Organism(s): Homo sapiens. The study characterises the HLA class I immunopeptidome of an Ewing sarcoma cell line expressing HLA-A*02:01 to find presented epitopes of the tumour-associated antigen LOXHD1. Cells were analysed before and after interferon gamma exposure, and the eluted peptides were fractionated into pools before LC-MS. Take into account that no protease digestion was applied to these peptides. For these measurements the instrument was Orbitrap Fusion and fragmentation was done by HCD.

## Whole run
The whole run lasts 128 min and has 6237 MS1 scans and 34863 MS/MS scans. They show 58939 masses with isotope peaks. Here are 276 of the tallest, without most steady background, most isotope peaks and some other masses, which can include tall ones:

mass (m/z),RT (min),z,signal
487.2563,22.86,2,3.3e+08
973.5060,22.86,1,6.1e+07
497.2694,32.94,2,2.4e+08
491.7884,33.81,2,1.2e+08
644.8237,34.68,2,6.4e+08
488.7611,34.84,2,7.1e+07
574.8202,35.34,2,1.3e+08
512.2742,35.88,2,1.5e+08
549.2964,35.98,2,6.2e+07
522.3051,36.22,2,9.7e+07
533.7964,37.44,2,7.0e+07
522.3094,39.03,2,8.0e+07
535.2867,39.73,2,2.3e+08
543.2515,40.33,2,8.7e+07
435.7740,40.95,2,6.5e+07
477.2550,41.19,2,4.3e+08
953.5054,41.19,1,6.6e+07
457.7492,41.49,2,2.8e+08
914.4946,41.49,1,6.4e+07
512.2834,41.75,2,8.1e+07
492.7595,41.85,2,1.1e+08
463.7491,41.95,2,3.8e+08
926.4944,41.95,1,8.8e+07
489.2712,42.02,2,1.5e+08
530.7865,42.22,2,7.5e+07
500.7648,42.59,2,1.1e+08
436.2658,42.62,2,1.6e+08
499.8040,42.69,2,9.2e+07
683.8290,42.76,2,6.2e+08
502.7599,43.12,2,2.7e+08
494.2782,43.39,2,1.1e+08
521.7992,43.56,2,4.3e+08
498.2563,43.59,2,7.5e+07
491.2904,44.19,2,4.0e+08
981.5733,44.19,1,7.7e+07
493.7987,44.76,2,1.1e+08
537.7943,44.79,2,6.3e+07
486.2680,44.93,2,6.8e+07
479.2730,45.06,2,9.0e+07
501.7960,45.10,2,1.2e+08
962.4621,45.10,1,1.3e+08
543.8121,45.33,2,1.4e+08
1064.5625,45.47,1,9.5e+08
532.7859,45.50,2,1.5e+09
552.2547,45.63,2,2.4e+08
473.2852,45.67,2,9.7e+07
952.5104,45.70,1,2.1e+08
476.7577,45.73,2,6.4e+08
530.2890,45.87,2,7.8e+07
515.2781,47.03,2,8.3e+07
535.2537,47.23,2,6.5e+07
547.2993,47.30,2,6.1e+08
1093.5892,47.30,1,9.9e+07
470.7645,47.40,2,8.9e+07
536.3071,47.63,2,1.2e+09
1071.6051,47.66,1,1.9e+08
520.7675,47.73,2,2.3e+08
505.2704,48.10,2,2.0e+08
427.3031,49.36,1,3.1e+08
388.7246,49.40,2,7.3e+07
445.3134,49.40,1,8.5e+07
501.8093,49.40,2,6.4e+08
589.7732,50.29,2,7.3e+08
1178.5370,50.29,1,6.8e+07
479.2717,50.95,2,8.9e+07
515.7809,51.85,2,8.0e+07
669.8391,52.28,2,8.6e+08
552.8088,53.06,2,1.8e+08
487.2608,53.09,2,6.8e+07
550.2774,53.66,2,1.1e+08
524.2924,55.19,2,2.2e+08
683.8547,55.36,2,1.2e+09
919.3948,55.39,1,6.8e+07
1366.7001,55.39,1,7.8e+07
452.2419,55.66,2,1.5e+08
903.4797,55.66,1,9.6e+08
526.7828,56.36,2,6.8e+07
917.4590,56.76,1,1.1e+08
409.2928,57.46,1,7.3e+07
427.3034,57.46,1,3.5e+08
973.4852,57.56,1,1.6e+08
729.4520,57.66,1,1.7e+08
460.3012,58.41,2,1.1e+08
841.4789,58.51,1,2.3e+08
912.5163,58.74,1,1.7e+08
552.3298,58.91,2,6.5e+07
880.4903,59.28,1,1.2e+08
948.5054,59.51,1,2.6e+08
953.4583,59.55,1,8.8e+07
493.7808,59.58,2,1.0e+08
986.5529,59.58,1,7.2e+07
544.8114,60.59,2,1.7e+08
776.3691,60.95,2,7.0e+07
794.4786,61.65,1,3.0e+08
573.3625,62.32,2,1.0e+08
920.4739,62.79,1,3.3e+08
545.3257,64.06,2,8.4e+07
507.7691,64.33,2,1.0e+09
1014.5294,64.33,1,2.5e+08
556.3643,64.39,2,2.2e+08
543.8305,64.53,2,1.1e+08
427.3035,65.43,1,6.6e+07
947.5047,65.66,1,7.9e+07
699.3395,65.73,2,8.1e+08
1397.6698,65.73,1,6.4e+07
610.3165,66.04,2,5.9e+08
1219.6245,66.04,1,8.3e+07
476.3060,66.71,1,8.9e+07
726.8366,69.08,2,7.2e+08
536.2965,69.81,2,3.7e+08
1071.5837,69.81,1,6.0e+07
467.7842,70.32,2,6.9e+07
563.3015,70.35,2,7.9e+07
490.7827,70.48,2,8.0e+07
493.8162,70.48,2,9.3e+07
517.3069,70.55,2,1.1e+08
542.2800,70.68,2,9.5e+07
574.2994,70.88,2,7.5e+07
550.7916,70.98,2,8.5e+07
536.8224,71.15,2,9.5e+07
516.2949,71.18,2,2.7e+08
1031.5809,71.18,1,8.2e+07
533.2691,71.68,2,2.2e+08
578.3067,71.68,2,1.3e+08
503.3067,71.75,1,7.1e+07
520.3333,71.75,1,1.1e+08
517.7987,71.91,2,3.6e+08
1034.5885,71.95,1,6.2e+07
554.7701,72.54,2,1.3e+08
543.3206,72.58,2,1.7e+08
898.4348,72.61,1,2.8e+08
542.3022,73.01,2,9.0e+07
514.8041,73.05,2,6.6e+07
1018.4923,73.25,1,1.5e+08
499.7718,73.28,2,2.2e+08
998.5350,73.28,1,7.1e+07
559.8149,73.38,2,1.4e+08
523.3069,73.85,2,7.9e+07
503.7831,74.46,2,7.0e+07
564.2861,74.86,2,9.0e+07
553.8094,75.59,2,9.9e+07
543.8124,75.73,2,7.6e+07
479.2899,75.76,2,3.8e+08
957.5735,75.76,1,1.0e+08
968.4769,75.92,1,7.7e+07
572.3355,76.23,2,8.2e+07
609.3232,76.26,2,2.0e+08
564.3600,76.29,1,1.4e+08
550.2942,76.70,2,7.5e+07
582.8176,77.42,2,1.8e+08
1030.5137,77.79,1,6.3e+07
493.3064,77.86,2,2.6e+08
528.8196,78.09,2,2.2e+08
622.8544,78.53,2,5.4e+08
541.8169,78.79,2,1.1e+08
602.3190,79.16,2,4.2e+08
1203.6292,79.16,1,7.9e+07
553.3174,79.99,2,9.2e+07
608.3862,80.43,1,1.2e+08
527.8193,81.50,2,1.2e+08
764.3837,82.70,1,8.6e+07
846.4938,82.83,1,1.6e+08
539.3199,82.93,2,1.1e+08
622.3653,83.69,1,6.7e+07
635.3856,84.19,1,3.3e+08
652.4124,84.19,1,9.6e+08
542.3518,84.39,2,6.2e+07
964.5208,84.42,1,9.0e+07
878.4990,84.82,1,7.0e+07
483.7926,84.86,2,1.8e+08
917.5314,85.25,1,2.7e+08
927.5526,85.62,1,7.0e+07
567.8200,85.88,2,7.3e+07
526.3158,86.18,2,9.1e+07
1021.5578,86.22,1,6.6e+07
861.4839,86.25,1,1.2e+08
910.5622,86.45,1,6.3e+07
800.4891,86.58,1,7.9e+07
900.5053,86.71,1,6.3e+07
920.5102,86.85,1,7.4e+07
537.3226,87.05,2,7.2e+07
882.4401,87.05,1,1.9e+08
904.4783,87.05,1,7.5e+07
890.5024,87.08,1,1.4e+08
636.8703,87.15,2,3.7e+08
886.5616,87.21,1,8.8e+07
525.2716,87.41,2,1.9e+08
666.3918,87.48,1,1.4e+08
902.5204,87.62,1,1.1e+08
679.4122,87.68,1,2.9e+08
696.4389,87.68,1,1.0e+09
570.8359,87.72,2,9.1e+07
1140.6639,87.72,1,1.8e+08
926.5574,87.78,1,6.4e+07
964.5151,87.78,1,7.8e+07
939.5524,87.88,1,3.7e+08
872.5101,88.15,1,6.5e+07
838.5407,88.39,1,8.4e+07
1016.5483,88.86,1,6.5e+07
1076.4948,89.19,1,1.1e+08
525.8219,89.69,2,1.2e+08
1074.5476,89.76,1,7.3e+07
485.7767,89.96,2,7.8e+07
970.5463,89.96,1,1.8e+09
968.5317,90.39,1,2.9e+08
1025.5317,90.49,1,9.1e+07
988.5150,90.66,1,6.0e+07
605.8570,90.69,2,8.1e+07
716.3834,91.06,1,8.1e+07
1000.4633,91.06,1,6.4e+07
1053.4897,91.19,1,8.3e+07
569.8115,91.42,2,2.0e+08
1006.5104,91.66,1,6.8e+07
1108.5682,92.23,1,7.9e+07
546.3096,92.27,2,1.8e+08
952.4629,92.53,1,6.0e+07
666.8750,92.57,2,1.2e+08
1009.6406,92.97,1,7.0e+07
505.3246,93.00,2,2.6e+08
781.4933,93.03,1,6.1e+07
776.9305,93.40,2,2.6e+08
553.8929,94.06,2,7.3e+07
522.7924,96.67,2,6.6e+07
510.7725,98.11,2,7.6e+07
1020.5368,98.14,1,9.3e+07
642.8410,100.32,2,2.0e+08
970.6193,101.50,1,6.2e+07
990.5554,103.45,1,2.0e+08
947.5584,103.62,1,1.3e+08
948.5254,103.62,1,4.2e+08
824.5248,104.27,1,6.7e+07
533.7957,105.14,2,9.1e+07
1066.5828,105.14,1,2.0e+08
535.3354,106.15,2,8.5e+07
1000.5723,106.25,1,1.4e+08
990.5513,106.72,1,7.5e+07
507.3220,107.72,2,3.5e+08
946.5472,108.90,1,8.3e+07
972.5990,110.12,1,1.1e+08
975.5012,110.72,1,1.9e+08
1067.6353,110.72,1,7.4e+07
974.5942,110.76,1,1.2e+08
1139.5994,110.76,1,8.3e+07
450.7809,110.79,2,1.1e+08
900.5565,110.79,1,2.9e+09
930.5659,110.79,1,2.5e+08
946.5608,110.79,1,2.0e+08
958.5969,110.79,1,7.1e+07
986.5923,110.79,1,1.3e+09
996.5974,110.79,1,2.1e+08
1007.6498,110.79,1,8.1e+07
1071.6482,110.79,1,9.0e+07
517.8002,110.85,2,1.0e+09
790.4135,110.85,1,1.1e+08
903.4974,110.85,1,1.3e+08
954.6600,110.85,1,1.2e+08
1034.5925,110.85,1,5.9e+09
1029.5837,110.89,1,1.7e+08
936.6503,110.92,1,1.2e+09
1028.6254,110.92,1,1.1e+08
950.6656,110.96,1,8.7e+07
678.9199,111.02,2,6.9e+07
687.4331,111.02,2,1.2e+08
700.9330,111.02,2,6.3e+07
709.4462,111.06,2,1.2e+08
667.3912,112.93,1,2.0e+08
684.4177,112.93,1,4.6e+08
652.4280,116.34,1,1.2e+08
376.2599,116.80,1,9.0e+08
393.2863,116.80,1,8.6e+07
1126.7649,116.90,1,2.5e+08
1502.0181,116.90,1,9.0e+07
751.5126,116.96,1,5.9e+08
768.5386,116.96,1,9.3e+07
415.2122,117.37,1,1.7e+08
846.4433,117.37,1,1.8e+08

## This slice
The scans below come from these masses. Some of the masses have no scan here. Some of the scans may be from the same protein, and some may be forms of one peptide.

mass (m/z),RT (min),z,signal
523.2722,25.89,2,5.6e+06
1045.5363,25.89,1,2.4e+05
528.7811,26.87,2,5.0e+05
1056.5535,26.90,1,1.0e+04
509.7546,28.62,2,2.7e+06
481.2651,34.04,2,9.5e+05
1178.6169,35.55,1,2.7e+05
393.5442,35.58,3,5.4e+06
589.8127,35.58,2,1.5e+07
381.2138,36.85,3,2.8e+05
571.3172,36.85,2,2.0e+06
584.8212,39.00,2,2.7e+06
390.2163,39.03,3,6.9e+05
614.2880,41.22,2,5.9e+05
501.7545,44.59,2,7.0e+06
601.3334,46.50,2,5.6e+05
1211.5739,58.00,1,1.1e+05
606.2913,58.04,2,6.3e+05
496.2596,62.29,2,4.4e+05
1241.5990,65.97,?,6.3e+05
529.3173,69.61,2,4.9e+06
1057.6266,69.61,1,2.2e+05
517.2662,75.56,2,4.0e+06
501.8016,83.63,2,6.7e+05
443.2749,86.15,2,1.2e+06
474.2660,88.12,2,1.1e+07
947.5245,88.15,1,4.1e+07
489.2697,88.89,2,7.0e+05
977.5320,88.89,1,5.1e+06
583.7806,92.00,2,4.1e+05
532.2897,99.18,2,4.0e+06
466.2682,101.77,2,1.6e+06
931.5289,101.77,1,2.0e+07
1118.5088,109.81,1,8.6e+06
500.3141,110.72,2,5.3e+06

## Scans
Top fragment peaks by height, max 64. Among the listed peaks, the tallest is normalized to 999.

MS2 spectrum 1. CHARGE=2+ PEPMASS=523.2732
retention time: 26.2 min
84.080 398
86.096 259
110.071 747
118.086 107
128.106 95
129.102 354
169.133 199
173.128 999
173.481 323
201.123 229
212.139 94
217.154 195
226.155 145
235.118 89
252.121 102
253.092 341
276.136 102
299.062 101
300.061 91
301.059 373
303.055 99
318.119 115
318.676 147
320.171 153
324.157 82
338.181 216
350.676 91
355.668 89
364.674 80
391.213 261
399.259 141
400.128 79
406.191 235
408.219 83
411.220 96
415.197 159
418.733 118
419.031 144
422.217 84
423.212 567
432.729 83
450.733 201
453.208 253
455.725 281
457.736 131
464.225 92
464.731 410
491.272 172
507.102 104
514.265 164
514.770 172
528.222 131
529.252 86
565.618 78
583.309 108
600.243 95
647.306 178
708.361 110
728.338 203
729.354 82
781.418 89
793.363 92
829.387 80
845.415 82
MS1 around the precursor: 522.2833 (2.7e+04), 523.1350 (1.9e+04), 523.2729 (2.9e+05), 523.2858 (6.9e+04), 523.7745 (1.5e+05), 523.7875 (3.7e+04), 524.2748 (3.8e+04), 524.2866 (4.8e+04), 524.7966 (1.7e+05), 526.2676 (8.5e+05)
Annotation:
  118.086 y1 +V
  217.154 y2 +V
  708.361 y6
  845.415 y7 +H
  423.212 y7^2+
  201.123 b2 +SL
  338.181 b3 +H
  453.208 b4 +D
  600.243 b5 +M(ox)
  728.338 b6 +K
  364.674 b6^2+
  829.387 b7 +T
  415.197 b7^2+
  464.731 b8^2+ +V
  781.418 y7-CH4SO
  391.213 y7-CH4SO^2+
  320.171 b3-H2O
  355.668 b6-H2O^2+
  406.191 b7-H2O^2+
  455.725 b8-H2O^2+
  173.128 a2
  491.272 precursor-CH4SO^2+
  514.265 precursor-H2O^2+
  253.092 int HD
  276.136 int M(ox)K
  400.128 int HDM(ox)
  528.222 int HDM(ox)K
  84.080 imm(K-NH3)
  86.096 imm(L/I)
  110.071 imm(H)
  514.770 precursor-H2O^2+ isotope
Sequence: SLHDM(ox)KTVV [confident, 99%]

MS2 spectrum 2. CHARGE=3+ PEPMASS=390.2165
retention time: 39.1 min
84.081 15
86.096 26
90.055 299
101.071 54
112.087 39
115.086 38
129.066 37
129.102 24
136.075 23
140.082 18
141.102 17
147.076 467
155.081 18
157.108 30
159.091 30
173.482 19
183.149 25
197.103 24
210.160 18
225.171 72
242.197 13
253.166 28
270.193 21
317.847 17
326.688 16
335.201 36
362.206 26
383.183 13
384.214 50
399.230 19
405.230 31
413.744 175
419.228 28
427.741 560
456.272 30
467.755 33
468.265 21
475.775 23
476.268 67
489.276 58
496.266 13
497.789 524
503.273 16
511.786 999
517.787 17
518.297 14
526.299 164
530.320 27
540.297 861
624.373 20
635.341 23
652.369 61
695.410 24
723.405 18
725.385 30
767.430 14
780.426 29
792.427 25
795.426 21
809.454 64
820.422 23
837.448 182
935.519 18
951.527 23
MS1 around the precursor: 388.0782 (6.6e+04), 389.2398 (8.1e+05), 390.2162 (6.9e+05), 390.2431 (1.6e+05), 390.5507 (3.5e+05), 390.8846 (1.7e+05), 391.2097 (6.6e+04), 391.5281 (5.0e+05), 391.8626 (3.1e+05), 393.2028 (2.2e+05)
Annotation:
  90.055 y1 +A
  147.076 y2 +G
  270.193 b2 +RL
  456.272 b3 +W
  335.201 b5^2+ +GR
  399.230 b7^2+ +AG
  427.741 b8^2+ +G
  951.527 b9 +P
  476.268 b9^2+
  511.786 b10^2+ +A
  540.297 b11^2+ +G
  129.066 y2-H2O
  253.166 b2-NH3
  496.266 b4-NH3
  652.369 b5-NH3
  326.688 b5-NH3^2+
  723.405 b6-NH3
  362.206 b6-NH3^2+
  780.426 b7-NH3
  837.448 b8-NH3
  419.228 b8-NH3^2+
  467.755 b9-NH3^2+
  503.273 b10-NH3^2+
  242.197 a2
  384.214 precursor-H2O^3+
  155.081 int GP
  86.096 imm(L/I)
  112.087 imm(R-NH3)
  159.091 imm(W)
Sequence: RLWGRAGGPAGA [confident, 99%]

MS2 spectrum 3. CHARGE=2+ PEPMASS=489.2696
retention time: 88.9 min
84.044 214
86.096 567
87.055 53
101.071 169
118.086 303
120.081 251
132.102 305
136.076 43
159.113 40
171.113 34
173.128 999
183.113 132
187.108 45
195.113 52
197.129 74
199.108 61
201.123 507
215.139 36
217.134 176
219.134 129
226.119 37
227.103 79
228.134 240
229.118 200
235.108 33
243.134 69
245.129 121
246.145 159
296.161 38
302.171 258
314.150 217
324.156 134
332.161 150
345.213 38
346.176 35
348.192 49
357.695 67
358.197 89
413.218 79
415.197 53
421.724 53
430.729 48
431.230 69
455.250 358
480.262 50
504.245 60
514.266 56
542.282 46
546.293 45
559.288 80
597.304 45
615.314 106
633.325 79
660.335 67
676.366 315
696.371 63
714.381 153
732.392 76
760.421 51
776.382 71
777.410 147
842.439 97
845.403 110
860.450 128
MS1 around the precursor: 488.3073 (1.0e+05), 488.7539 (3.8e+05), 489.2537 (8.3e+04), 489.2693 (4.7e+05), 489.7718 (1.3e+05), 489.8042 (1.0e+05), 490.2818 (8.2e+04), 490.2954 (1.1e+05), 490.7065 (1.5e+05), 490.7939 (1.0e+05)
Annotation:
  118.086 y1 +V
  246.145 y2 +Q
  345.213 y3 +V
  676.366 y6 +PFS
  777.410 y7 +T
  201.123 b2 +SL
  302.171 b3 +T
  546.293 b5 +PF
  633.325 b6 +S
  732.392 b7 +V
  860.450 b8 +Q
  228.134 y2-H2O
  229.118 y2-NH3
  183.113 b2-H2O
  615.314 b6-H2O
  714.381 b7-H2O
  842.439 b8-H2O
  173.128 a2
  480.262 precursor-H2O^2+
  159.113 int SV-CO
  171.113 int TP-CO
  187.108 int SV
  197.129 int LT-H2O
  199.108 int TP
  215.139 int LT
  217.134 int PF-CO
  235.108 int FS
  245.129 int PF
  314.150 int PFS-H2O
  332.161 int PFS
  346.176 int TPF
  431.230 int PFSV
  559.288 int PFSVQ
  84.044 imm(Q-NH3)
  86.096 imm(L/I)
  101.071 imm(Q)
  120.081 imm(F)
Sequence: SLTPFSVQV [confident, 99%]
Probably co-isolated: SLFSSPPEI, charge 2, m/z 488.75; its peaks: y1 132.102, b3 348.192, y3 358.197, y4 455.250, y5 542.282, y7 776.382, b8 845.403

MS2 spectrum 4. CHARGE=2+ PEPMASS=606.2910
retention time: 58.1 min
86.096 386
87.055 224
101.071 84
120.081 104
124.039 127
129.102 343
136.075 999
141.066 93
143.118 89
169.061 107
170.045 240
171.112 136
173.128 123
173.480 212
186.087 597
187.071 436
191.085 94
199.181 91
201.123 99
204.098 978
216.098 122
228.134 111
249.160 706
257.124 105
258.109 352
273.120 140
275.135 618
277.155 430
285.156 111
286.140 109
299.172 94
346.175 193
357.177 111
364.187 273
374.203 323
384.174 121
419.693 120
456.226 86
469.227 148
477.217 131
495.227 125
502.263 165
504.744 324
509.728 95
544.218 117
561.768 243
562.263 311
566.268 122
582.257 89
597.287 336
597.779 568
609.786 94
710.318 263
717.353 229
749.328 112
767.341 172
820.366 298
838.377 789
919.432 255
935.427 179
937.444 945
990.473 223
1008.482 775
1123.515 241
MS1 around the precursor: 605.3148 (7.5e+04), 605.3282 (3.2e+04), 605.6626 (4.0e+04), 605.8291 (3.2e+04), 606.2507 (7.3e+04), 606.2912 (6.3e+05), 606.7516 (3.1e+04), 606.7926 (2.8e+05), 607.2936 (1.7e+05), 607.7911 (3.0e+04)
Annotation:
  204.098 y2 +NA
  275.135 y3 +A
  374.203 y4 +V
  502.263 y6 +GA
  717.353 y8 +SQ
  935.427 y10 +SM
  277.155 b2 +YL
  364.187 b3 +S
  495.227 b4 +M
  582.257 b5 +S
  710.318 b6 +Q
  767.341 b7 +G
  838.377 b8 +A
  937.444 b9 +V
  1008.482 b10 +A
  186.087 y2-H2O
  187.071 y2-NH3
  257.124 y3-H2O
  258.109 y3-NH3
  357.177 y4-NH3
  346.175 b3-H2O
  477.217 b4-H2O
  749.328 b7-H2O
  820.366 b8-H2O
  919.432 b9-H2O
  990.473 b10-H2O
  249.160 a2
  597.287 precursor-H2O^2+
  597.779 precursor-NH3^2+
  143.118 int AV-CO
  171.112 int AV
  173.128 int LS-CO
  201.123 int LS
  216.098 int SQ
  228.134 int GAV
  273.120 int SQG
  285.156 int VAN
  299.172 int GAVA
  86.096 imm(L/I)
  87.055 imm(N)
  101.071 imm(Q)
  136.075 imm(Y)
Sequence: YLSMSQGAVANA [confident, 99%]

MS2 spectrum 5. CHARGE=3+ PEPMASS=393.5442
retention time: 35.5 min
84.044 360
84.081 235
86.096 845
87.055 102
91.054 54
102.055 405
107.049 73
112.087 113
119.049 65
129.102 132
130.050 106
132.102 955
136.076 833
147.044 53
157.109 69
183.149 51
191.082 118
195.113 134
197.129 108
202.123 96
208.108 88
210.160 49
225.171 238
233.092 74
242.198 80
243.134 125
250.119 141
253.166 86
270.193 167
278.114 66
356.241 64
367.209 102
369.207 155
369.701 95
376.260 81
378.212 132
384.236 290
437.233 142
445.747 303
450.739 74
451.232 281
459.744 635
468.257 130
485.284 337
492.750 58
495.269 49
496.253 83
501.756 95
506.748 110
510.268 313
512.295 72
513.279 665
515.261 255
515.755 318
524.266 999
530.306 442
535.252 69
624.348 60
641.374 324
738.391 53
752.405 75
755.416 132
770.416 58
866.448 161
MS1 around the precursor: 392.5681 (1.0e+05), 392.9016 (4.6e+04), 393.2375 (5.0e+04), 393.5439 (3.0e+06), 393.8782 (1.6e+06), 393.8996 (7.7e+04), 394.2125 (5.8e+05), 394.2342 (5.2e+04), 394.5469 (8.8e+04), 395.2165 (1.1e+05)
Annotation:
  132.102 y1 +L
  270.193 b2 +RL
  384.236 b3 +N
  513.279 b4 +E
  641.374 b5 +K
  755.416 b6 +N
  378.212 b6^2+
  459.744 b7^2+ +Y
  524.266 b8^2+ +E
  243.134 y2-H2O
  253.166 b2-NH3
  367.209 b3-NH3
  495.269 b4-H2O
  496.253 b4-NH3
  624.348 b5-NH3
  738.391 b6-NH3
  369.207 b6-H2O^2+
  369.701 b6-NH3^2+
  450.739 b7-H2O^2+
  451.232 b7-NH3^2+
  515.261 b8-H2O^2+
  515.755 b8-NH3^2+
  242.198 a2
  356.241 a3
  485.284 a4
  250.119 int NY-CO
  278.114 int NY
  535.252 int EKNY
  84.044 imm(E-H2O)
  84.081 imm(K-NH3)
  86.096 imm(L/I)
  87.055 imm(N)
  102.055 imm(E)
  112.087 imm(R-NH3)
  136.076 imm(Y)
Sequence: RLNEKNYEL [confident, 99%]

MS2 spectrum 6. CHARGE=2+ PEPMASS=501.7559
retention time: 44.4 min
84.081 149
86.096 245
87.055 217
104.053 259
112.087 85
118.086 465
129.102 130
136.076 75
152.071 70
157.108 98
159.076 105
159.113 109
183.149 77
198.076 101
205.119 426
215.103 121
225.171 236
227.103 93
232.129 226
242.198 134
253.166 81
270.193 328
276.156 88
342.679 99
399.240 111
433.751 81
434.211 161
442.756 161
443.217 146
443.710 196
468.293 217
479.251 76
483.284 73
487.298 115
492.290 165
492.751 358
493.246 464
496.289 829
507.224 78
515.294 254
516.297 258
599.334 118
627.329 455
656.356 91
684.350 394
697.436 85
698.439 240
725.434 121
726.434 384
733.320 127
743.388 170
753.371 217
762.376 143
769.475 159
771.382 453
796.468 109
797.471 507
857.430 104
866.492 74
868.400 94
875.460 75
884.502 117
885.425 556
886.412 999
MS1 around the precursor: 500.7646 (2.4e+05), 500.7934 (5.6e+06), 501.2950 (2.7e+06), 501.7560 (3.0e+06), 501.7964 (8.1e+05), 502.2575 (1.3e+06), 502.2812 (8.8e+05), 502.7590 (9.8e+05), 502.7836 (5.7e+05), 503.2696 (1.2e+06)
Annotation:
  118.086 y1 +V
  232.129 y2 +N
  507.224 y5 +MGS
  733.320 y7 +PE
  270.193 b2 +RL
  496.289 b4 +PE
  627.329 b5 +M
  684.350 b6 +G
  342.679 b6^2+
  771.382 b7 +S
  885.425 b8 +N
  443.217 b8^2+
  215.103 y2-NH3
  253.166 b2-NH3
  753.371 b7-H2O
  868.400 b8-NH3
  434.211 b8-H2O^2+
  242.198 a2
  468.293 a4
  599.334 a5
  656.356 a6
  743.388 a7
  857.430 a8
  492.751 precursor-H2O^2+
  493.246 precursor-NH3^2+
  227.103 int PE
  86.096 imm(L/I)
  87.055 imm(N)
  104.053 imm(M)
  112.087 imm(R-NH3)
Sequence: RLPEMGSNV [confident, 99%]

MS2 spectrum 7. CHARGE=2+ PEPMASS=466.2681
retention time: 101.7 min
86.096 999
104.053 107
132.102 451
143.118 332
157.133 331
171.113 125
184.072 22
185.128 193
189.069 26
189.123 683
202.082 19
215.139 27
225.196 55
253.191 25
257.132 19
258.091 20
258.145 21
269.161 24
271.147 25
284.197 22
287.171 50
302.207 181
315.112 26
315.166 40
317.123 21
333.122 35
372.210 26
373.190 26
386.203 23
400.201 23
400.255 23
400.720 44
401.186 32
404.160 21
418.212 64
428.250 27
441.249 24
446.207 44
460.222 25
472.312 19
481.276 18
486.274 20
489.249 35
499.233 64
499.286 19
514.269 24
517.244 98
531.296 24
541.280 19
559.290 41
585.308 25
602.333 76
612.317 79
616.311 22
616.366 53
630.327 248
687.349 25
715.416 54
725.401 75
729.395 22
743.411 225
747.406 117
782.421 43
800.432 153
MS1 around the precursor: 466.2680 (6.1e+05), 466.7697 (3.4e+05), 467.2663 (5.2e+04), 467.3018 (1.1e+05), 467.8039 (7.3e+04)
Annotation:
  132.102 y1 +L
  189.123 y2 +G
  302.207 y3 +L
  472.312 y5 +GI
  616.366 y7 +GS
  747.406 y8 +M
  185.128 b2 +AI
  373.190 b4 +MG
  460.222 b5 +S
  517.244 b6 +G
  630.327 b7 +I
  743.411 b8 +L
  800.432 b9 +G
  171.113 y2-H2O
  284.197 y3-H2O
  729.395 y8-H2O
  499.233 b6-H2O
  612.317 b7-H2O
  725.401 b8-H2O
  782.421 b9-H2O
  157.133 a2
  489.249 a6
  602.333 a7
  715.416 a8
  184.072 int GSG-H2O
  189.069 int MG
  202.082 int GSG
  258.145 int SGI
  315.166 int GSGI
  333.122 int MGSG
  86.096 imm(L/I)
  104.053 imm(M)
Sequence: AIMGSGILGL [confident, 99%]

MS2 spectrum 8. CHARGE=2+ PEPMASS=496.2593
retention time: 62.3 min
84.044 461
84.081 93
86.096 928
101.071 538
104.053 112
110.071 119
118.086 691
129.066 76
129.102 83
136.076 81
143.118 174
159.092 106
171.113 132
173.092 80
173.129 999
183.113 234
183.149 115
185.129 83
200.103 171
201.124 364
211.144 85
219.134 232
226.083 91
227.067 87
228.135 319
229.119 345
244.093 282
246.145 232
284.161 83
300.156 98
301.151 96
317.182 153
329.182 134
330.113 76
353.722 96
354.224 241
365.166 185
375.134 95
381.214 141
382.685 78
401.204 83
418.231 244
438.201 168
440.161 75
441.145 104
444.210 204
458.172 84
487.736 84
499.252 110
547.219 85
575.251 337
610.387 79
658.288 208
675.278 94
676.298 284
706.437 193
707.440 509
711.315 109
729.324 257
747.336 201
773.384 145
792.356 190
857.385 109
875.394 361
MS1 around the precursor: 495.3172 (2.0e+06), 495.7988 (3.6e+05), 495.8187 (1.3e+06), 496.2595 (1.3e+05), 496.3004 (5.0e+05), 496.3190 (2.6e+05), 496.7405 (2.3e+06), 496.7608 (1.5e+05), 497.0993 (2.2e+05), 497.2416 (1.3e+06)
Annotation:
  118.086 y1 +V
  219.134 y2 +T
  773.384 b7
  201.124 y2-H2O
  101.071 a1
  487.736 precursor-NH3^2+
  84.044 imm(Q-NH3)
  136.076 imm(Y)
Sequence: QSYPTPVTV [tentative, 40%]; alternatively other [tentative, 60%]
Probably co-isolated: SIQDMTAQV, charge 2, m/z 496.74; its peaks: y2 246.145, y3 317.182, b3 329.182, y4 418.231, b4 444.210, b5 575.251, b6 676.298, b7 747.336, y7 792.356, b8 875.394

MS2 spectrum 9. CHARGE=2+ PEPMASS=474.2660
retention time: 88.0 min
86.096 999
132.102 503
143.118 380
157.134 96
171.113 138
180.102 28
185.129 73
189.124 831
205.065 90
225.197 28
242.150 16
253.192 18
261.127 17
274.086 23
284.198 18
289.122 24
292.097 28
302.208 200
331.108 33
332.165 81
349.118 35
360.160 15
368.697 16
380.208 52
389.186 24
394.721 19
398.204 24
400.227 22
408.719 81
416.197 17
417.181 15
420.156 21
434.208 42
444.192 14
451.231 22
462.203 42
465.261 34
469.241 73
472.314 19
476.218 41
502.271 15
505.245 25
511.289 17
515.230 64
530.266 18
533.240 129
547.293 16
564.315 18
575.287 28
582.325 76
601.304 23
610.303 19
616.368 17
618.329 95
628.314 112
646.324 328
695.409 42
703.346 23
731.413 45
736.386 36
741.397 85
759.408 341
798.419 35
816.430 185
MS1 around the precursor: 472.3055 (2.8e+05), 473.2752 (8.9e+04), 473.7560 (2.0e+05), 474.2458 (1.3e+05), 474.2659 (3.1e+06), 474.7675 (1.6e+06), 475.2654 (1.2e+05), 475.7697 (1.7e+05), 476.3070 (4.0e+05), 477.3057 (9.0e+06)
Against scan 7, the neutral mass is about 16.00 Da heavier. The peaks in common include that scan's b2, y1, y2, y3, y5 and y7. Moved by the same mass: that scan's b4 to 389.186, b5 to 476.218, b6 to 533.240, b7 to 646.324, b8 to 759.408.
Annotation:
  132.102 y1 +L
  189.124 y2 +G
  302.208 y3 +L
  472.314 y5 +GI
  616.368 y7 +GS
  185.129 b2 +AI
  332.165 b3 +M(ox)
  389.186 b4 +G
  476.218 b5 +S
  533.240 b6 +G
  646.324 b7 +I
  759.408 b8 +L
  816.430 b9 +G
  171.113 y2-H2O
  284.198 y3-H2O
  469.241 b6-CH4SO
  515.230 b6-H2O
  582.325 b7-CH4SO
  628.314 b7-H2O
  695.409 b8-CH4SO
  741.397 b8-H2O
  798.419 b9-H2O
  157.134 a2
  505.245 a6
  618.329 a7
  731.413 a8
  465.261 precursor-H2O^2+
  205.065 int M(ox)G
  261.127 int IM(ox)
  274.086 int M(ox)GS-H2O
  292.097 int M(ox)GS
  349.118 int M(ox)GSG
  86.096 imm(L/I)
Sequence: AIM(ox)GSGILGL [confident, 99%]

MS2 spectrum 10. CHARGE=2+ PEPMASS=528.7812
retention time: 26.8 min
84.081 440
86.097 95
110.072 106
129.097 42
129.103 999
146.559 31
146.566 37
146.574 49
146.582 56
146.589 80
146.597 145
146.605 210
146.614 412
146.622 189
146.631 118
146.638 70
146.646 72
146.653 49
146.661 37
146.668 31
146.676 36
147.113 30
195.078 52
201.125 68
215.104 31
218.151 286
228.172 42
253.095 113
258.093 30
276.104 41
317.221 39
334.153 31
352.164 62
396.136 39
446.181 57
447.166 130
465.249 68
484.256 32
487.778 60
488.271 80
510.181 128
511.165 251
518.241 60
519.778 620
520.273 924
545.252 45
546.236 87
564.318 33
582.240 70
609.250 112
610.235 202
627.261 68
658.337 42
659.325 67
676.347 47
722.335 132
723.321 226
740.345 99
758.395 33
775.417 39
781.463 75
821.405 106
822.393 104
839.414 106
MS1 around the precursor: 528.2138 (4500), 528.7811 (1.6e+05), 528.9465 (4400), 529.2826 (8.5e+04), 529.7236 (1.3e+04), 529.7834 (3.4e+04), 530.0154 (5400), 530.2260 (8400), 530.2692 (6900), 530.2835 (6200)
Annotation:
  218.151 y2 +KA
  317.221 y3 +V
  781.463 y7
  276.104 b2 +QM(ox)
  627.261 b5 +HDV
  740.345 b6 +L
  839.414 b7 +V
  484.256 b8^2+ +K
  201.125 y2-NH3
  258.093 b2-H2O
  396.136 b3-NH3
  510.181 b4-H2O
  511.165 b4-NH3
  609.250 b5-H2O
  610.235 b5-NH3
  676.347 b6-CH4SO
  722.335 b6-H2O
  723.321 b6-NH3
  775.417 b7-CH4SO
  821.405 b7-H2O
  822.393 b7-NH3
  519.778 precursor-H2O^2+
  520.273 precursor-NH3^2+
  215.104 int DV
  228.172 int VK
  253.095 int HD
  352.164 int HDV
  465.249 int HDVL
  84.081 imm(K-NH3)
  86.097 imm(L/I)
  110.072 imm(H)
Sequence: QM(ox)HDVLVKA [confident, 99%]

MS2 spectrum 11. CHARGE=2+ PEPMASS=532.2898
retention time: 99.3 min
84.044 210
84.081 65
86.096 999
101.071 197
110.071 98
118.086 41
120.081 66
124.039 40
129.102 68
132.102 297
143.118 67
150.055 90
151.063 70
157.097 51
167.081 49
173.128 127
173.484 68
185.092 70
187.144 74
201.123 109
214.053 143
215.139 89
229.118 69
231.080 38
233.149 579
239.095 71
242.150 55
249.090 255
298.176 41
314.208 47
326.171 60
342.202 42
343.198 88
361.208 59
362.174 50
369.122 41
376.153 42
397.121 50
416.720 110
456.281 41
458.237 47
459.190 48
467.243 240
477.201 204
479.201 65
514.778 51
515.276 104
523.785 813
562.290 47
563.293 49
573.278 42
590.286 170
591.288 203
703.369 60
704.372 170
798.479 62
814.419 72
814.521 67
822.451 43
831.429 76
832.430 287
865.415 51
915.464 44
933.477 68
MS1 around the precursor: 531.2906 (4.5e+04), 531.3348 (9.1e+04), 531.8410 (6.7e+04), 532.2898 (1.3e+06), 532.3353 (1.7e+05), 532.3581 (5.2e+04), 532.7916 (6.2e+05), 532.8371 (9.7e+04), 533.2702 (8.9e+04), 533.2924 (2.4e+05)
Annotation:
  132.102 y1 +L
  233.149 y2 +T
  361.208 y3 +Q
  249.090 b2 +TM(ox)
  362.174 b3 +L
  477.201 b4 +D
  590.286 b5 +I
  703.369 b6 +L
  831.429 b7 +Q
  215.139 y2-H2O
  343.198 y3-H2O
  456.281 y4-H2O
  185.092 b2-CH4SO
  231.080 b2-H2O
  298.176 b3-CH4SO
  459.190 b4-H2O
  562.290 a5
  201.123 int LD-CO
  229.118 int LD
  242.150 int LQ
  342.202 int LDI
  376.153 int M(ox)LD
  84.044 imm(Q-NH3)
  86.096 imm(L/I)
  101.071 imm(Q)
Sequence: TM(ox)LDILQTL [confident, 99%]

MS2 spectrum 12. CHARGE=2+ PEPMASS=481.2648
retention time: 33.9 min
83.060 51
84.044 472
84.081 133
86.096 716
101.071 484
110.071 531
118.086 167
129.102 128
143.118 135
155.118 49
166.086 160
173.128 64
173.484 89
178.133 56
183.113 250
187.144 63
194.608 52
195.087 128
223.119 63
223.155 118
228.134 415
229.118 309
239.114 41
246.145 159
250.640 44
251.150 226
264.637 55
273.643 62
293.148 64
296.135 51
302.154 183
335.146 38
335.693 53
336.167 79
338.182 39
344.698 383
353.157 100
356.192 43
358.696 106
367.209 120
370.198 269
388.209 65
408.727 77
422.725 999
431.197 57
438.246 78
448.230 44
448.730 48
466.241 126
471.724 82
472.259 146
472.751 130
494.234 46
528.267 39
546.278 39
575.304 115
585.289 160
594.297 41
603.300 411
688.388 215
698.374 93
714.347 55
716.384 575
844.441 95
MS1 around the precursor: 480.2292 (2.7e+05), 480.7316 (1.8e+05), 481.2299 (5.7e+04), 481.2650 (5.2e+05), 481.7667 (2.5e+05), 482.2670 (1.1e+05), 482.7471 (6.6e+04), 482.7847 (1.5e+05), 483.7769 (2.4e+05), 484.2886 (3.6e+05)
Annotation:
  118.086 y1 +V
  246.145 y2 +Q
  356.192 y7^2+
  251.150 b2 +HL
  388.209 b3 +H
  223.119 b4^2+ +G
  546.278 b5 +T
  273.643 b5^2+
  603.300 b6 +G
  302.154 b6^2+
  716.384 b7 +I
  358.696 b7^2+
  844.441 b8 +Q
  422.725 b8^2+
  228.134 y2-H2O
  229.118 y2-NH3
  370.198 b3-H2O
  528.267 b5-H2O
  264.637 b5-H2O^2+
  585.289 b6-H2O
  293.148 b6-H2O^2+
  698.374 b7-H2O
  223.155 a2
  575.304 a6
  688.388 a7
  472.259 precursor-H2O^2+
  472.751 precursor-NH3^2+
  195.087 int HG
  296.135 int HGT
  353.157 int HGTG
  84.044 imm(Q-NH3)
  86.096 imm(L/I)
  101.071 imm(Q)
  110.071 imm(H)
Sequence: HLHGTGIQV [confident, 99%]

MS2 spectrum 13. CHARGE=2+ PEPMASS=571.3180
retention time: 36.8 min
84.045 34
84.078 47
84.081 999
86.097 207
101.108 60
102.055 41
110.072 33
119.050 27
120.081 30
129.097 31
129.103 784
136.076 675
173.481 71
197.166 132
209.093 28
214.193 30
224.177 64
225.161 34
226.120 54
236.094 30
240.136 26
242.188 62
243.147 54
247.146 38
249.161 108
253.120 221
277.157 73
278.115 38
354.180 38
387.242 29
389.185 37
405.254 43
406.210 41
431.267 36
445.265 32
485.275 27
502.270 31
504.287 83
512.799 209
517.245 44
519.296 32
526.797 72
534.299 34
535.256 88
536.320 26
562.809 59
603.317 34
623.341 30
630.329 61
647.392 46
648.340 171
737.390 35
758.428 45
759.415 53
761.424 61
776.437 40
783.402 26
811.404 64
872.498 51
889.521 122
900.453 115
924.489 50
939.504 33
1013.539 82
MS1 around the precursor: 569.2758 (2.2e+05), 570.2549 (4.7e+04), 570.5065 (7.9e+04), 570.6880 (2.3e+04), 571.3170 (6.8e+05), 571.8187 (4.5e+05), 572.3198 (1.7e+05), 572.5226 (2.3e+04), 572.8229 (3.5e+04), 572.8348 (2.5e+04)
Annotation:
  253.120 y2 +YA
  623.341 y5 +KEL
  737.390 y6 +N
  900.453 y7 +Y
  1013.539 y8 +L
  242.188 b2 +KL
  405.254 b3 +Y
  519.296 b4 +N
  647.392 b5 +K
  776.437 b6 +E
  889.521 b7 +L
  445.265 b7^2+
  526.797 b8^2+ +Y
  224.177 b2-H2O
  225.161 b2-NH3
  387.242 b3-H2O
  502.270 b4-NH3
  758.428 b6-H2O
  759.415 b6-NH3
  872.498 b7-NH3
  101.108 a1
  214.193 a2
  562.809 precursor-NH3^2+
  406.210 int YNK
  485.275 int NKEL
  534.299 int KELY
  535.256 int YNKE
  84.045 imm(E-H2O)
  84.081 imm(K-NH3)
  86.097 imm(L/I)
  102.055 imm(E)
  136.076 imm(Y)
Sequence: KLYNKELYA [confident, 99%]

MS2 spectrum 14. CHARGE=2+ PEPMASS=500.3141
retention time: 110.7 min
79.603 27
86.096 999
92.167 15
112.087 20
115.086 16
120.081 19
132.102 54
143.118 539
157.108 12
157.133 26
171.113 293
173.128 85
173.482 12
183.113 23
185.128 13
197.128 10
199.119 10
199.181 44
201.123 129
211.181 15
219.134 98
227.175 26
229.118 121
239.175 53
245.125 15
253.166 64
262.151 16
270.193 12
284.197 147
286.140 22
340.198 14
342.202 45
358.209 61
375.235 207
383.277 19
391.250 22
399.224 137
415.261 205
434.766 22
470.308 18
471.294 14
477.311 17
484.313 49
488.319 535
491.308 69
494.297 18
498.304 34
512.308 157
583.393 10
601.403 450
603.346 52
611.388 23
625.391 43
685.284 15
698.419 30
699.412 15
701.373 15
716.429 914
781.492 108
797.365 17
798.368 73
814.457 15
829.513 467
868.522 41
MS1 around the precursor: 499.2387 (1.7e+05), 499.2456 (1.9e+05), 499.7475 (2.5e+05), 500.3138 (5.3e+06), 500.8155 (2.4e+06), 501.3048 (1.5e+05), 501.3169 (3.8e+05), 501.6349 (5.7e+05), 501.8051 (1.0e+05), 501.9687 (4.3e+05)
Annotation:
  132.102 y1 +I
  375.235 y3 +SR
  488.319 y4 +L
  601.403 y5 +I
  716.429 y6 +D
  829.513 y7 +L
  415.261 y7^2+
  171.113 b2 +VA
  284.197 b3 +L
  399.224 b4 +D
  512.308 b5 +I
  625.391 b6 +L
  868.522 b8 +SR
  434.766 b8^2+
  270.193 y2-H2O
  358.209 y3-NH3
  470.308 y4-H2O
  471.294 y4-NH3
  583.393 y5-H2O
  698.419 y6-H2O
  494.297 b5-H2O
  143.118 a2
  484.313 a5
  491.308 precursor-H2O^2+
  157.133 int AL-CO
  173.128 int LS-CO
  183.113 int LS-H2O
  185.128 int AL
  199.181 int IL-CO
  201.123 int LS
  227.175 int IL
  229.118 int LD
  342.202 int LDI
  86.096 imm(L/I)
  112.087 imm(R-NH3)
Sequence: VALDILSRI [fairly confident, 90%]

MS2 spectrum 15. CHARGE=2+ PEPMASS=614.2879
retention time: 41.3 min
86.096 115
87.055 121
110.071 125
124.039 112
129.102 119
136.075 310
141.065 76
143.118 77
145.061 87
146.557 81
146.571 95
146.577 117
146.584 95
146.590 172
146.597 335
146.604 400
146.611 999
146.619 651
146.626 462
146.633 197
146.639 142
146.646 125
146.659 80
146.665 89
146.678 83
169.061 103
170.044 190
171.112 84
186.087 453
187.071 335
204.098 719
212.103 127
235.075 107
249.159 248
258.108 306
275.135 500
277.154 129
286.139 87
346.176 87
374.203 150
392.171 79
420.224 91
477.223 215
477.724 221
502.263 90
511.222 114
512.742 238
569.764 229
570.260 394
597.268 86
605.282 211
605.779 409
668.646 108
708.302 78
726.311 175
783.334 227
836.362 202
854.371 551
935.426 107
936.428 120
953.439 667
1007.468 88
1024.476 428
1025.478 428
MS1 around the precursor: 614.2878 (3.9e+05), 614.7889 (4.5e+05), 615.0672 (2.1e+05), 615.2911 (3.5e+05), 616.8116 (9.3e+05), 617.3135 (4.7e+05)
Compared with scan 4, this peptide measures about 15.99 Da heavier. Shared peaks include that scan's b2, y2, y3, y4 and y6. Shifted by that mass: scan 4's b4 to 511.222, b6 to 726.311, b7 to 783.334, b8 to 854.371, b9 to 953.439.
Annotation:
  204.098 y2 +NA
  275.135 y3 +A
  374.203 y4 +V
  502.263 y6 +GA
  277.154 b2 +YL
  511.222 b4 +SM(ox)
  726.311 b6 +SQ
  783.334 b7 +G
  854.371 b8 +A
  953.439 b9 +V
  1024.476 b10 +A
  186.087 y2-H2O
  187.071 y2-NH3
  258.108 y3-NH3
  346.176 b3-H2O
  708.302 b6-H2O
  836.362 b8-H2O
  935.426 b9-H2O
  249.159 a2
  605.282 precursor-H2O^2+
  605.779 precursor-NH3^2+
  143.118 int AV-CO
  171.112 int AV
  235.075 int SM(ox)
  86.096 imm(L/I)
  87.055 imm(N)
  136.075 imm(Y)
  936.428 b9-H2O isotope
  1025.478 b10 isotope
Sequence: YLSM(ox)SQGAVANA [confident, 99%]

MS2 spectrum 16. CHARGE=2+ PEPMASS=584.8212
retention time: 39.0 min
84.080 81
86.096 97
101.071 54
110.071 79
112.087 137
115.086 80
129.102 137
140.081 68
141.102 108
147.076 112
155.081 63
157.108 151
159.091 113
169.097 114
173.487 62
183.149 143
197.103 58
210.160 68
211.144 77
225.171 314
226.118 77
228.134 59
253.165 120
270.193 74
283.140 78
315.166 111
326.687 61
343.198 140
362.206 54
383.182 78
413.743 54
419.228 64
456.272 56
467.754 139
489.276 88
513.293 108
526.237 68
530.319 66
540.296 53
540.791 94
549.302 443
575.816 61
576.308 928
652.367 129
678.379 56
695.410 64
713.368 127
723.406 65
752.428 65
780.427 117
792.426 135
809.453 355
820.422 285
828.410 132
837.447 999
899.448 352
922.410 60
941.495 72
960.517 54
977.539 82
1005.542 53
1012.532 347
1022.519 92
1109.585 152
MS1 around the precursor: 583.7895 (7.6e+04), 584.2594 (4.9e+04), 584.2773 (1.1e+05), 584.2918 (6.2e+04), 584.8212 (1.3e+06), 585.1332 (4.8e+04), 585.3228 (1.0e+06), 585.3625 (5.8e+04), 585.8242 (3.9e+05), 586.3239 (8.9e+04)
The same neutral mass as scan 2, in a different charge state and at about the same time. The peaks in common include scan 2's b2, b3, b11^2+ and y2.
Annotation:
  147.076 y2 +GA
  315.166 y4 +PA
  713.368 y9
  899.448 y10 +W
  1012.532 y11 +L
  270.193 b2 +RL
  456.272 b3 +W
  513.293 b4 +G
  540.296 b11^2+
  253.165 b2-NH3
  652.367 b5-NH3
  723.406 b6-NH3
  362.206 b6-NH3^2+
  780.427 b7-NH3
  837.447 b8-NH3
  419.228 b8-NH3^2+
  467.754 b9-NH3^2+
  1005.542 b10-NH3
  575.816 precursor-H2O^2+
  576.308 precursor-NH3^2+
  141.102 int PA-CO
  155.081 int GP
  169.097 int PA
  226.118 int GPA
  283.140 int AGGP
  86.096 imm(L/I)
  112.087 imm(R-NH3)
  159.091 imm(W)
Sequence: RLWGRAGGPAGA [confident, 99%]

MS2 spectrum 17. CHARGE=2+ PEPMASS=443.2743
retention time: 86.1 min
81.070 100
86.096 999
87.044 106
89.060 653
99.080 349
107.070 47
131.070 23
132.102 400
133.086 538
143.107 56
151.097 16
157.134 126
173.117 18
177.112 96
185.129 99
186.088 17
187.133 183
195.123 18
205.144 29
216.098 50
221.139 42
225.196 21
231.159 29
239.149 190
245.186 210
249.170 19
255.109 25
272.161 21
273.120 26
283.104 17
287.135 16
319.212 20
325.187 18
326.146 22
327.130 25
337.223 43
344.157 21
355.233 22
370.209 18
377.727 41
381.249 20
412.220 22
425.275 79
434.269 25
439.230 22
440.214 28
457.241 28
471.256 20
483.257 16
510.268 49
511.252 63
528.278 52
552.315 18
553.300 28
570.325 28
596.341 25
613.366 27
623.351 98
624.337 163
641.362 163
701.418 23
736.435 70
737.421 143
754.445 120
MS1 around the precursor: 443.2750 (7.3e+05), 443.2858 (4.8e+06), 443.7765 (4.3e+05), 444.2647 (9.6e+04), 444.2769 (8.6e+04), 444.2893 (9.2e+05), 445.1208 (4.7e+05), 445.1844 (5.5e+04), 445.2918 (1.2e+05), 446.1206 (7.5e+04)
Annotation:
  132.102 y1 +I
  245.186 y2 +L
  701.418 y7
  185.129 b2 +AL
  457.241 b5 +TGN
  528.278 b6 +A
  641.362 b7 +L
  754.445 b8 +L
  325.187 b4-H2O
  439.230 b5-H2O
  440.214 b5-NH3
  510.268 b6-H2O
  511.252 b6-NH3
  623.351 b7-H2O
  624.337 b7-NH3
  736.435 b8-H2O
  737.421 b8-NH3
  157.134 a2
  613.366 a7
  434.269 precursor-H2O^2+
  186.088 int NA
  255.109 int TGN-H2O
  272.161 int LTG
  273.120 int TGN
  344.157 int TGNA
  86.096 imm(L/I)
Sequence: ALTGNALLI [leaning, 80%]; alternatively SQQLALLL [doubtful, 5%]; alternatively ALANTGILL [doubtful, 5%]
Different peptides fit this precursor.

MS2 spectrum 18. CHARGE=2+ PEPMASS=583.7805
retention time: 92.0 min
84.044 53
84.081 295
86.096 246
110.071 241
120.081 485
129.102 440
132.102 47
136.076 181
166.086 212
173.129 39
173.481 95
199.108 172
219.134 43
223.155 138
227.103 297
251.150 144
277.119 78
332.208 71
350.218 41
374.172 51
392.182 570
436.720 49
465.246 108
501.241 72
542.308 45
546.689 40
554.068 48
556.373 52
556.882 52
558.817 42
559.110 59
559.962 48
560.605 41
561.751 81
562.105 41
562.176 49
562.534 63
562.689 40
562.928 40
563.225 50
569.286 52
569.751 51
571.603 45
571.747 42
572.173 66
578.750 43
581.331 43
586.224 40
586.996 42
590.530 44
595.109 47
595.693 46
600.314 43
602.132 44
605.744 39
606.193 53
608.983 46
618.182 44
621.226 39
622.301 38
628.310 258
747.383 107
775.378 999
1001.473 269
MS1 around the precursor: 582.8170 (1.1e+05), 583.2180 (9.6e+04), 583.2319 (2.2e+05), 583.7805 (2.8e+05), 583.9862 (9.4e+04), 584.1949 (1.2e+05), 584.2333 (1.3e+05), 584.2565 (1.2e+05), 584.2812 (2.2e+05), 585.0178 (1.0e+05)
Annotation:
  166.086 y1 +F
  392.182 y3 +PE
  251.150 b2 +HL
  350.218 b3 +V
  465.246 b4 +D
  628.310 b5 +Y
  775.378 b6 +F
  436.720 b7^2+ +P
  1001.473 b8 +E
  501.241 b8^2+
  277.119 y2-H2O
  374.172 y3-H2O
  332.208 b3-H2O
  223.155 a2
  600.314 a5
  747.383 a6
  199.108 int PE-CO
  227.103 int PE
  84.044 imm(E-H2O)
  86.096 imm(L/I)
  110.071 imm(H)
  120.081 imm(F)
  136.076 imm(Y)
Sequence: HLVDYFPEF [confident, 99%]

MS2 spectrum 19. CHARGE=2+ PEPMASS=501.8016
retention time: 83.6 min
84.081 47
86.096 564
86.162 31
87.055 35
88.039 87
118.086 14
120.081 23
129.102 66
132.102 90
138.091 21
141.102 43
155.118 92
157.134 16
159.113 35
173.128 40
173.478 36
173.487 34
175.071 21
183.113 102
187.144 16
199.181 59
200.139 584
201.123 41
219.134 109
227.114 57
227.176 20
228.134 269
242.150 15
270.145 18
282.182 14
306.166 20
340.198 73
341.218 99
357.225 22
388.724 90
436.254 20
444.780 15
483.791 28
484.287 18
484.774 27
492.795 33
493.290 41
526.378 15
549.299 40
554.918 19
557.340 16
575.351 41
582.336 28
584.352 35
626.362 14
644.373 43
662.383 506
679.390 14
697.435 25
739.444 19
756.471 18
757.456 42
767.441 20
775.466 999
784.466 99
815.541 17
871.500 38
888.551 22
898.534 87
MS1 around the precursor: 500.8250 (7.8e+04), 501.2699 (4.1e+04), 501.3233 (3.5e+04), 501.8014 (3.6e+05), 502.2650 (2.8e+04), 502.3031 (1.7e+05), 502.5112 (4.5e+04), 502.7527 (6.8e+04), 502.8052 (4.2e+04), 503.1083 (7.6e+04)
Annotation:
  132.102 y1 +L
  219.134 y2 +S
  306.166 y3 +S
  575.351 y5 +RL
  662.383 y6 +S
  775.466 y7 +L
  888.551 y8 +L
  444.780 y8^2+
  228.134 b2 +NL
  341.218 b3 +L
  584.352 b5 +SR
  697.435 b6 +L
  784.466 b7 +S
  871.500 b8 +S
  436.254 b8^2+
  201.123 y2-H2O
  557.340 y5-H2O
  644.373 y6-H2O
  757.456 y7-H2O
  767.441 b7-NH3
  87.055 a1
  200.139 a2
  756.471 a7
  492.795 precursor-H2O^2+
  493.290 precursor-NH3^2+
  175.071 int SS
  199.181 int LL-CO
  227.176 int LL
  357.225 int LSR
  86.096 imm(L/I)
Sequence: NLLSRLSSL [confident, 99%]

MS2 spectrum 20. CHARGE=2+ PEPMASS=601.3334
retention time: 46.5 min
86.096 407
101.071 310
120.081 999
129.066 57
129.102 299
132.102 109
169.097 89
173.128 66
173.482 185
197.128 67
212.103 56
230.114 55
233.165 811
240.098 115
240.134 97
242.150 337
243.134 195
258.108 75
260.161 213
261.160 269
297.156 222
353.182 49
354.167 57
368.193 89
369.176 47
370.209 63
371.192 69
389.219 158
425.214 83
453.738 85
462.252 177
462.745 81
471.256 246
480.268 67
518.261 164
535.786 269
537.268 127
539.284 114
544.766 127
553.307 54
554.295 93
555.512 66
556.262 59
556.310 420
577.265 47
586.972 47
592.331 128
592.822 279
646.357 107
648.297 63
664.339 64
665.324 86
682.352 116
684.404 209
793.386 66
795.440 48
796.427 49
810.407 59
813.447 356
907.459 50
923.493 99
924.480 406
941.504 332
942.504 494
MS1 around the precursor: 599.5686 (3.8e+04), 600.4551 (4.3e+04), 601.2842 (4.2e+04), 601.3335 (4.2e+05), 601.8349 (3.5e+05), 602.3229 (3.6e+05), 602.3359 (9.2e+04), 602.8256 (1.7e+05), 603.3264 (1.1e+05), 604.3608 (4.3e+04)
Annotation:
  132.102 y1 +L
  260.161 y2 +Q
  556.310 y5 +PAQ
  684.404 y6 +K
  813.447 y7 +E
  941.504 y8 +Q
  471.256 y8^2+
  261.160 b2 +FL
  389.219 b3 +Q
  518.261 b4 +E
  646.357 b5 +K
  942.504 b8 +PAQ
  535.786 b9^2+ +Q
  242.150 y2-H2O
  243.134 y2-NH3
  370.209 y3-H2O
  371.192 y3-NH3
  539.284 y5-NH3
  795.440 y7-H2O
  923.493 y8-H2O
  462.252 y8-H2O^2+
  233.165 a2
  592.331 precursor-H2O^2+
  592.822 precursor-NH3^2+
  169.097 int PA
  230.114 int QE-CO
  240.098 int QE-H2O
  258.108 int QE
  297.156 int PAQ
  425.214 int PAQQ
  86.096 imm(L/I)
  101.071 imm(Q)
  120.081 imm(F)
Sequence: FLQEKPAQQL [confident, 99%]

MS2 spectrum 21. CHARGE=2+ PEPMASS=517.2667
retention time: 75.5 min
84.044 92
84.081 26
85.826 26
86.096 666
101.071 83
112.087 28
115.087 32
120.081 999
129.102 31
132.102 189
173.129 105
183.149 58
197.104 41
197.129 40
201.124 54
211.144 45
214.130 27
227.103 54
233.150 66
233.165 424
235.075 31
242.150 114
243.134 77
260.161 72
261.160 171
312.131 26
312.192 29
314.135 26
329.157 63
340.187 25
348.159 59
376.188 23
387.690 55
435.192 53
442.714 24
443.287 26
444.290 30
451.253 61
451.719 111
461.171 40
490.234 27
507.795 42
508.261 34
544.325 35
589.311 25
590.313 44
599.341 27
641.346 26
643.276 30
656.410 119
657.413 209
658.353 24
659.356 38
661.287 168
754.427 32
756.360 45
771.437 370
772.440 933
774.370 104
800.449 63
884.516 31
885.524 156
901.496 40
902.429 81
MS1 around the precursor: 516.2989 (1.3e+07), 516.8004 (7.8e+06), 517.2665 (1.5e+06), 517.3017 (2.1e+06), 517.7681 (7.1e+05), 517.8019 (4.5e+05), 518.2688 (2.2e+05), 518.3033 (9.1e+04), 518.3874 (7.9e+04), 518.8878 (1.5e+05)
Annotation:
  132.102 y1 +L
  260.161 y2 +Q
  599.341 y5 +PEI
  201.124 b2 +SI
  348.159 b3 +M(ox)
  435.192 b4 +S
  661.287 b6 +PE
  774.370 b7 +I
  902.429 b8 +Q
  242.150 y2-H2O
  243.134 y2-NH3
  643.276 b6-H2O
  756.360 b7-H2O
  173.129 a2
  508.261 precursor-H2O^2+
  314.135 int SPE
  340.187 int PEI
  461.171 int M(ox)SPE
  84.044 imm(E-H2O)
  86.096 imm(L/I)
  101.071 imm(Q)
Sequence: SIM(ox)SPEIQL [confident, 99%]
Probably co-isolated: FLDGRPLTL, charge 2, m/z 516.30; its peaks: y2 233.150, b2 261.160, b3 376.188, y4 443.287, b5 589.311, y6 656.410, y7 771.437, y8 884.516

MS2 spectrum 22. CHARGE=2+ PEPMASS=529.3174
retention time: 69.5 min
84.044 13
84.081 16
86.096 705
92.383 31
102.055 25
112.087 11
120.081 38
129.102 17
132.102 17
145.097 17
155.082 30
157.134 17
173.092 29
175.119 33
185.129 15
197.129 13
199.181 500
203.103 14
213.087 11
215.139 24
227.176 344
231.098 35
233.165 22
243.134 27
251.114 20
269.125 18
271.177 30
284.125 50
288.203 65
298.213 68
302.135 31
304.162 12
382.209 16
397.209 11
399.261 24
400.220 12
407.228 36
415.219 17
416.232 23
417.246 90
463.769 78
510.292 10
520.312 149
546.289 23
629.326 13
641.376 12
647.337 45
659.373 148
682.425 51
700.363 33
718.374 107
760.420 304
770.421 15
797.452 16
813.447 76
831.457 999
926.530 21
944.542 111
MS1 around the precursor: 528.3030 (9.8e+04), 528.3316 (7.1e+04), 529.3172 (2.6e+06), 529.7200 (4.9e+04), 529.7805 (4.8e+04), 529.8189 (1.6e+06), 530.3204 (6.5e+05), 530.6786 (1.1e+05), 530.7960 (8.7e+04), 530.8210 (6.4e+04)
Annotation:
  132.102 y1 +L
  288.203 y2 +R
  417.246 y3 +E
  659.373 y5 +EI
  760.420 y6 +T
  831.457 y7 +A
  416.232 y7^2+
  944.542 y8 +L
  227.176 b2 +LL
  298.213 b3 +A
  399.261 b4 +T
  926.530 b8
  463.769 b8^2+
  271.177 y2-NH3
  400.220 y3-NH3
  813.447 y7-H2O
  407.228 y7-H2O^2+
  510.292 b5-H2O
  199.181 a2
  520.312 precursor-H2O^2+
  145.097 int AT-CO
  155.082 int AT-H2O
  157.134 int LA-CO
  173.092 int AT
  185.129 int LA
  203.103 int TE-CO
  213.087 int TE-H2O
  215.139 int EI-CO
  231.098 int TE
  243.134 int EI
  284.125 int ATE-H2O
  302.135 int ATE
  415.219 int LATE
  84.044 imm(E-H2O)
  86.096 imm(L/I)
  102.055 imm(E)
  112.087 imm(R-NH3)
Sequence: LLATEIERL [confident, 98%]

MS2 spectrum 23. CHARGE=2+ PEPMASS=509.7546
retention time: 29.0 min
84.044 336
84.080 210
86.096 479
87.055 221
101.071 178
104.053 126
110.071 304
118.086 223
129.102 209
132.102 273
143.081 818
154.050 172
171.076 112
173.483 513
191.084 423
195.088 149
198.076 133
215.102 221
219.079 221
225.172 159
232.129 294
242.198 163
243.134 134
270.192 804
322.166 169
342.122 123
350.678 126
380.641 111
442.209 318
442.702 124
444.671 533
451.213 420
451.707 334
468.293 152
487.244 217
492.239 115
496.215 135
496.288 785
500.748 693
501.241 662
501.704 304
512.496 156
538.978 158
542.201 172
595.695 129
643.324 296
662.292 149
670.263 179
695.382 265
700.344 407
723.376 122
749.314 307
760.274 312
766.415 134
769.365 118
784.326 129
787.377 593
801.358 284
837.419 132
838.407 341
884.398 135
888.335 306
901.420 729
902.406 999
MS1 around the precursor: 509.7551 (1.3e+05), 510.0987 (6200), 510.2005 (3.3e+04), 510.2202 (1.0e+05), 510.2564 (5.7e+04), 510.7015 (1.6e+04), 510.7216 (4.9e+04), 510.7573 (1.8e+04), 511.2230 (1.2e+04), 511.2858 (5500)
Compared with scan 6, this peptide measures about 16.00 Da heavier. Recurring here: scan 6's b2, b4, y1 and y2. Moved by the same mass, divided by the ion's charge: that scan's b5 to 643.324, b6 to 700.344, b6^2+ to 350.678, b7 to 787.377, b8 to 901.420.
Annotation:
  118.086 y1 +V
  232.129 y2 +N
  749.314 y7
  270.192 b2 +RL
  496.288 b4 +PE
  643.324 b5 +M(ox)
  322.166 b5^2+
  700.344 b6 +G
  350.678 b6^2+
  787.377 b7 +S
  901.420 b8 +N
  451.213 b8^2+
  215.102 y2-NH3
  723.376 b7-CH4SO
  769.365 b7-H2O
  837.419 b8-CH4SO
  884.398 b8-NH3
  442.209 b8-H2O^2+
  442.702 b8-NH3^2+
  242.198 a2
  468.293 a4
  500.748 precursor-H2O^2+
  501.241 precursor-NH3^2+
  84.044 imm(E-H2O)
  86.096 imm(L/I)
  87.055 imm(N)
  104.053 imm(M)
Sequence: RLPEM(ox)GSNV [confident, 99%]

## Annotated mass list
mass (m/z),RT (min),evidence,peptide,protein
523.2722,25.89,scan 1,SLHDM(ox)KTVV,TRRAP
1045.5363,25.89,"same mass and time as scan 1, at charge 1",SLHDM(ox)KTVV,TRRAP
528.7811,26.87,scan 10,QM(ox)HDVLVKA,TRRAP
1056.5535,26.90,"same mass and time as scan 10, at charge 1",QM(ox)HDVLVKA,TRRAP
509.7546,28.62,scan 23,RLPEM(ox)GSNV,TRRAP
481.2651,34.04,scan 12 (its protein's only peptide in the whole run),HLHGTGIQV,EPHA7 (rests on one peptide)
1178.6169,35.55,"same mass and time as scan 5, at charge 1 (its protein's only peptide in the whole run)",RLNEKNYEL,ATP6V1H (rests on one peptide)
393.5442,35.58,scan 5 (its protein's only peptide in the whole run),RLNEKNYEL,ATP6V1H (rests on one peptide)
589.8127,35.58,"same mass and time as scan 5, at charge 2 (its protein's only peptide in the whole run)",RLNEKNYEL,ATP6V1H (rests on one peptide)
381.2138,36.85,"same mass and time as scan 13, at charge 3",KLYNKELYA,TRRAP
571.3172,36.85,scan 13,KLYNKELYA,TRRAP
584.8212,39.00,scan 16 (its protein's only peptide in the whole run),RLWGRAGGPAGA,PLPPR3 (rests on one peptide)
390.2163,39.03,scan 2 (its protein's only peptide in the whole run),RLWGRAGGPAGA,PLPPR3 (rests on one peptide)
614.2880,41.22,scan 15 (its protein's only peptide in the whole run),YLSM(ox)SQGAVANA,RBM14 (rests on one peptide)
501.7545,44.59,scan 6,RLPEMGSNV,TRRAP
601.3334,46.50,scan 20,FLQEKPAQQL,TRRAP
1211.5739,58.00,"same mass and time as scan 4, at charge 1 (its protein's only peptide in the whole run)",YLSMSQGAVANA,RBM14 (rests on one peptide)
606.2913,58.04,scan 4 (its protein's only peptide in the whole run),YLSMSQGAVANA,RBM14 (rests on one peptide)
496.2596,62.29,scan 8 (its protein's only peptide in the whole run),QSYPTPVTV (only a guess),"RCBTB2, if the peptide is right (rests on one peptide)"
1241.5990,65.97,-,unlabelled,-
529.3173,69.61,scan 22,LLATEIERL,PI4KA
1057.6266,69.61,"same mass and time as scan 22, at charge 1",LLATEIERL,PI4KA
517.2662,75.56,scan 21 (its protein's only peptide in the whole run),SIM(ox)SPEIQL,CIC (rests on one peptide)
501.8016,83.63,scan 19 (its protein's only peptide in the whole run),NLLSRLSSL,RUNDC1 (rests on one peptide)
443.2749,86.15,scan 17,ALTGNALLI (uncertain),-
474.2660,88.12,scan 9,AIM(ox)GSGILGL,SLC38A1 (or a close relative)
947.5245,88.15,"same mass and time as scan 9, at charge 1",AIM(ox)GSGILGL,SLC38A1 (or a close relative)
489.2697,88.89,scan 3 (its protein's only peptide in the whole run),SLTPFSVQV,NFIL3 (rests on one peptide)
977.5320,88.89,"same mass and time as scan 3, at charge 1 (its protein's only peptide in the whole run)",SLTPFSVQV,NFIL3 (rests on one peptide)
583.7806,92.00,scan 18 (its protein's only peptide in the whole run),HLVDYFPEF,GNA11 (rests on one peptide)
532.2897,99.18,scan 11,TM(ox)LDILQTL,PI4KA
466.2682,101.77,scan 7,AIMGSGILGL,SLC38A1 (or a close relative)
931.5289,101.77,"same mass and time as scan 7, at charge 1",AIMGSGILGL,SLC38A1 (or a close relative)
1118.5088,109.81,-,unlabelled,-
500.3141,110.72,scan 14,VALDILSRI,TRRAP

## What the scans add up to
- Scans 1, 6, 10, 13, 14, 20 and 23: 6 peptides of Transformation/transcription domain-associated protein (TRRAP, Q9Y4A5). These scans cover residues 80-89, 270-278, 696-704, 2963-2971, 3056-3064 and 3147-3155 of its 3859 residues.
- Scans 11 and 22: 2 peptides of Phosphatidylinositol 4-kinase alpha (PI4KA, P42356). These scans cover residues 1009-1017 and 1495-1503 of its 2102 residues.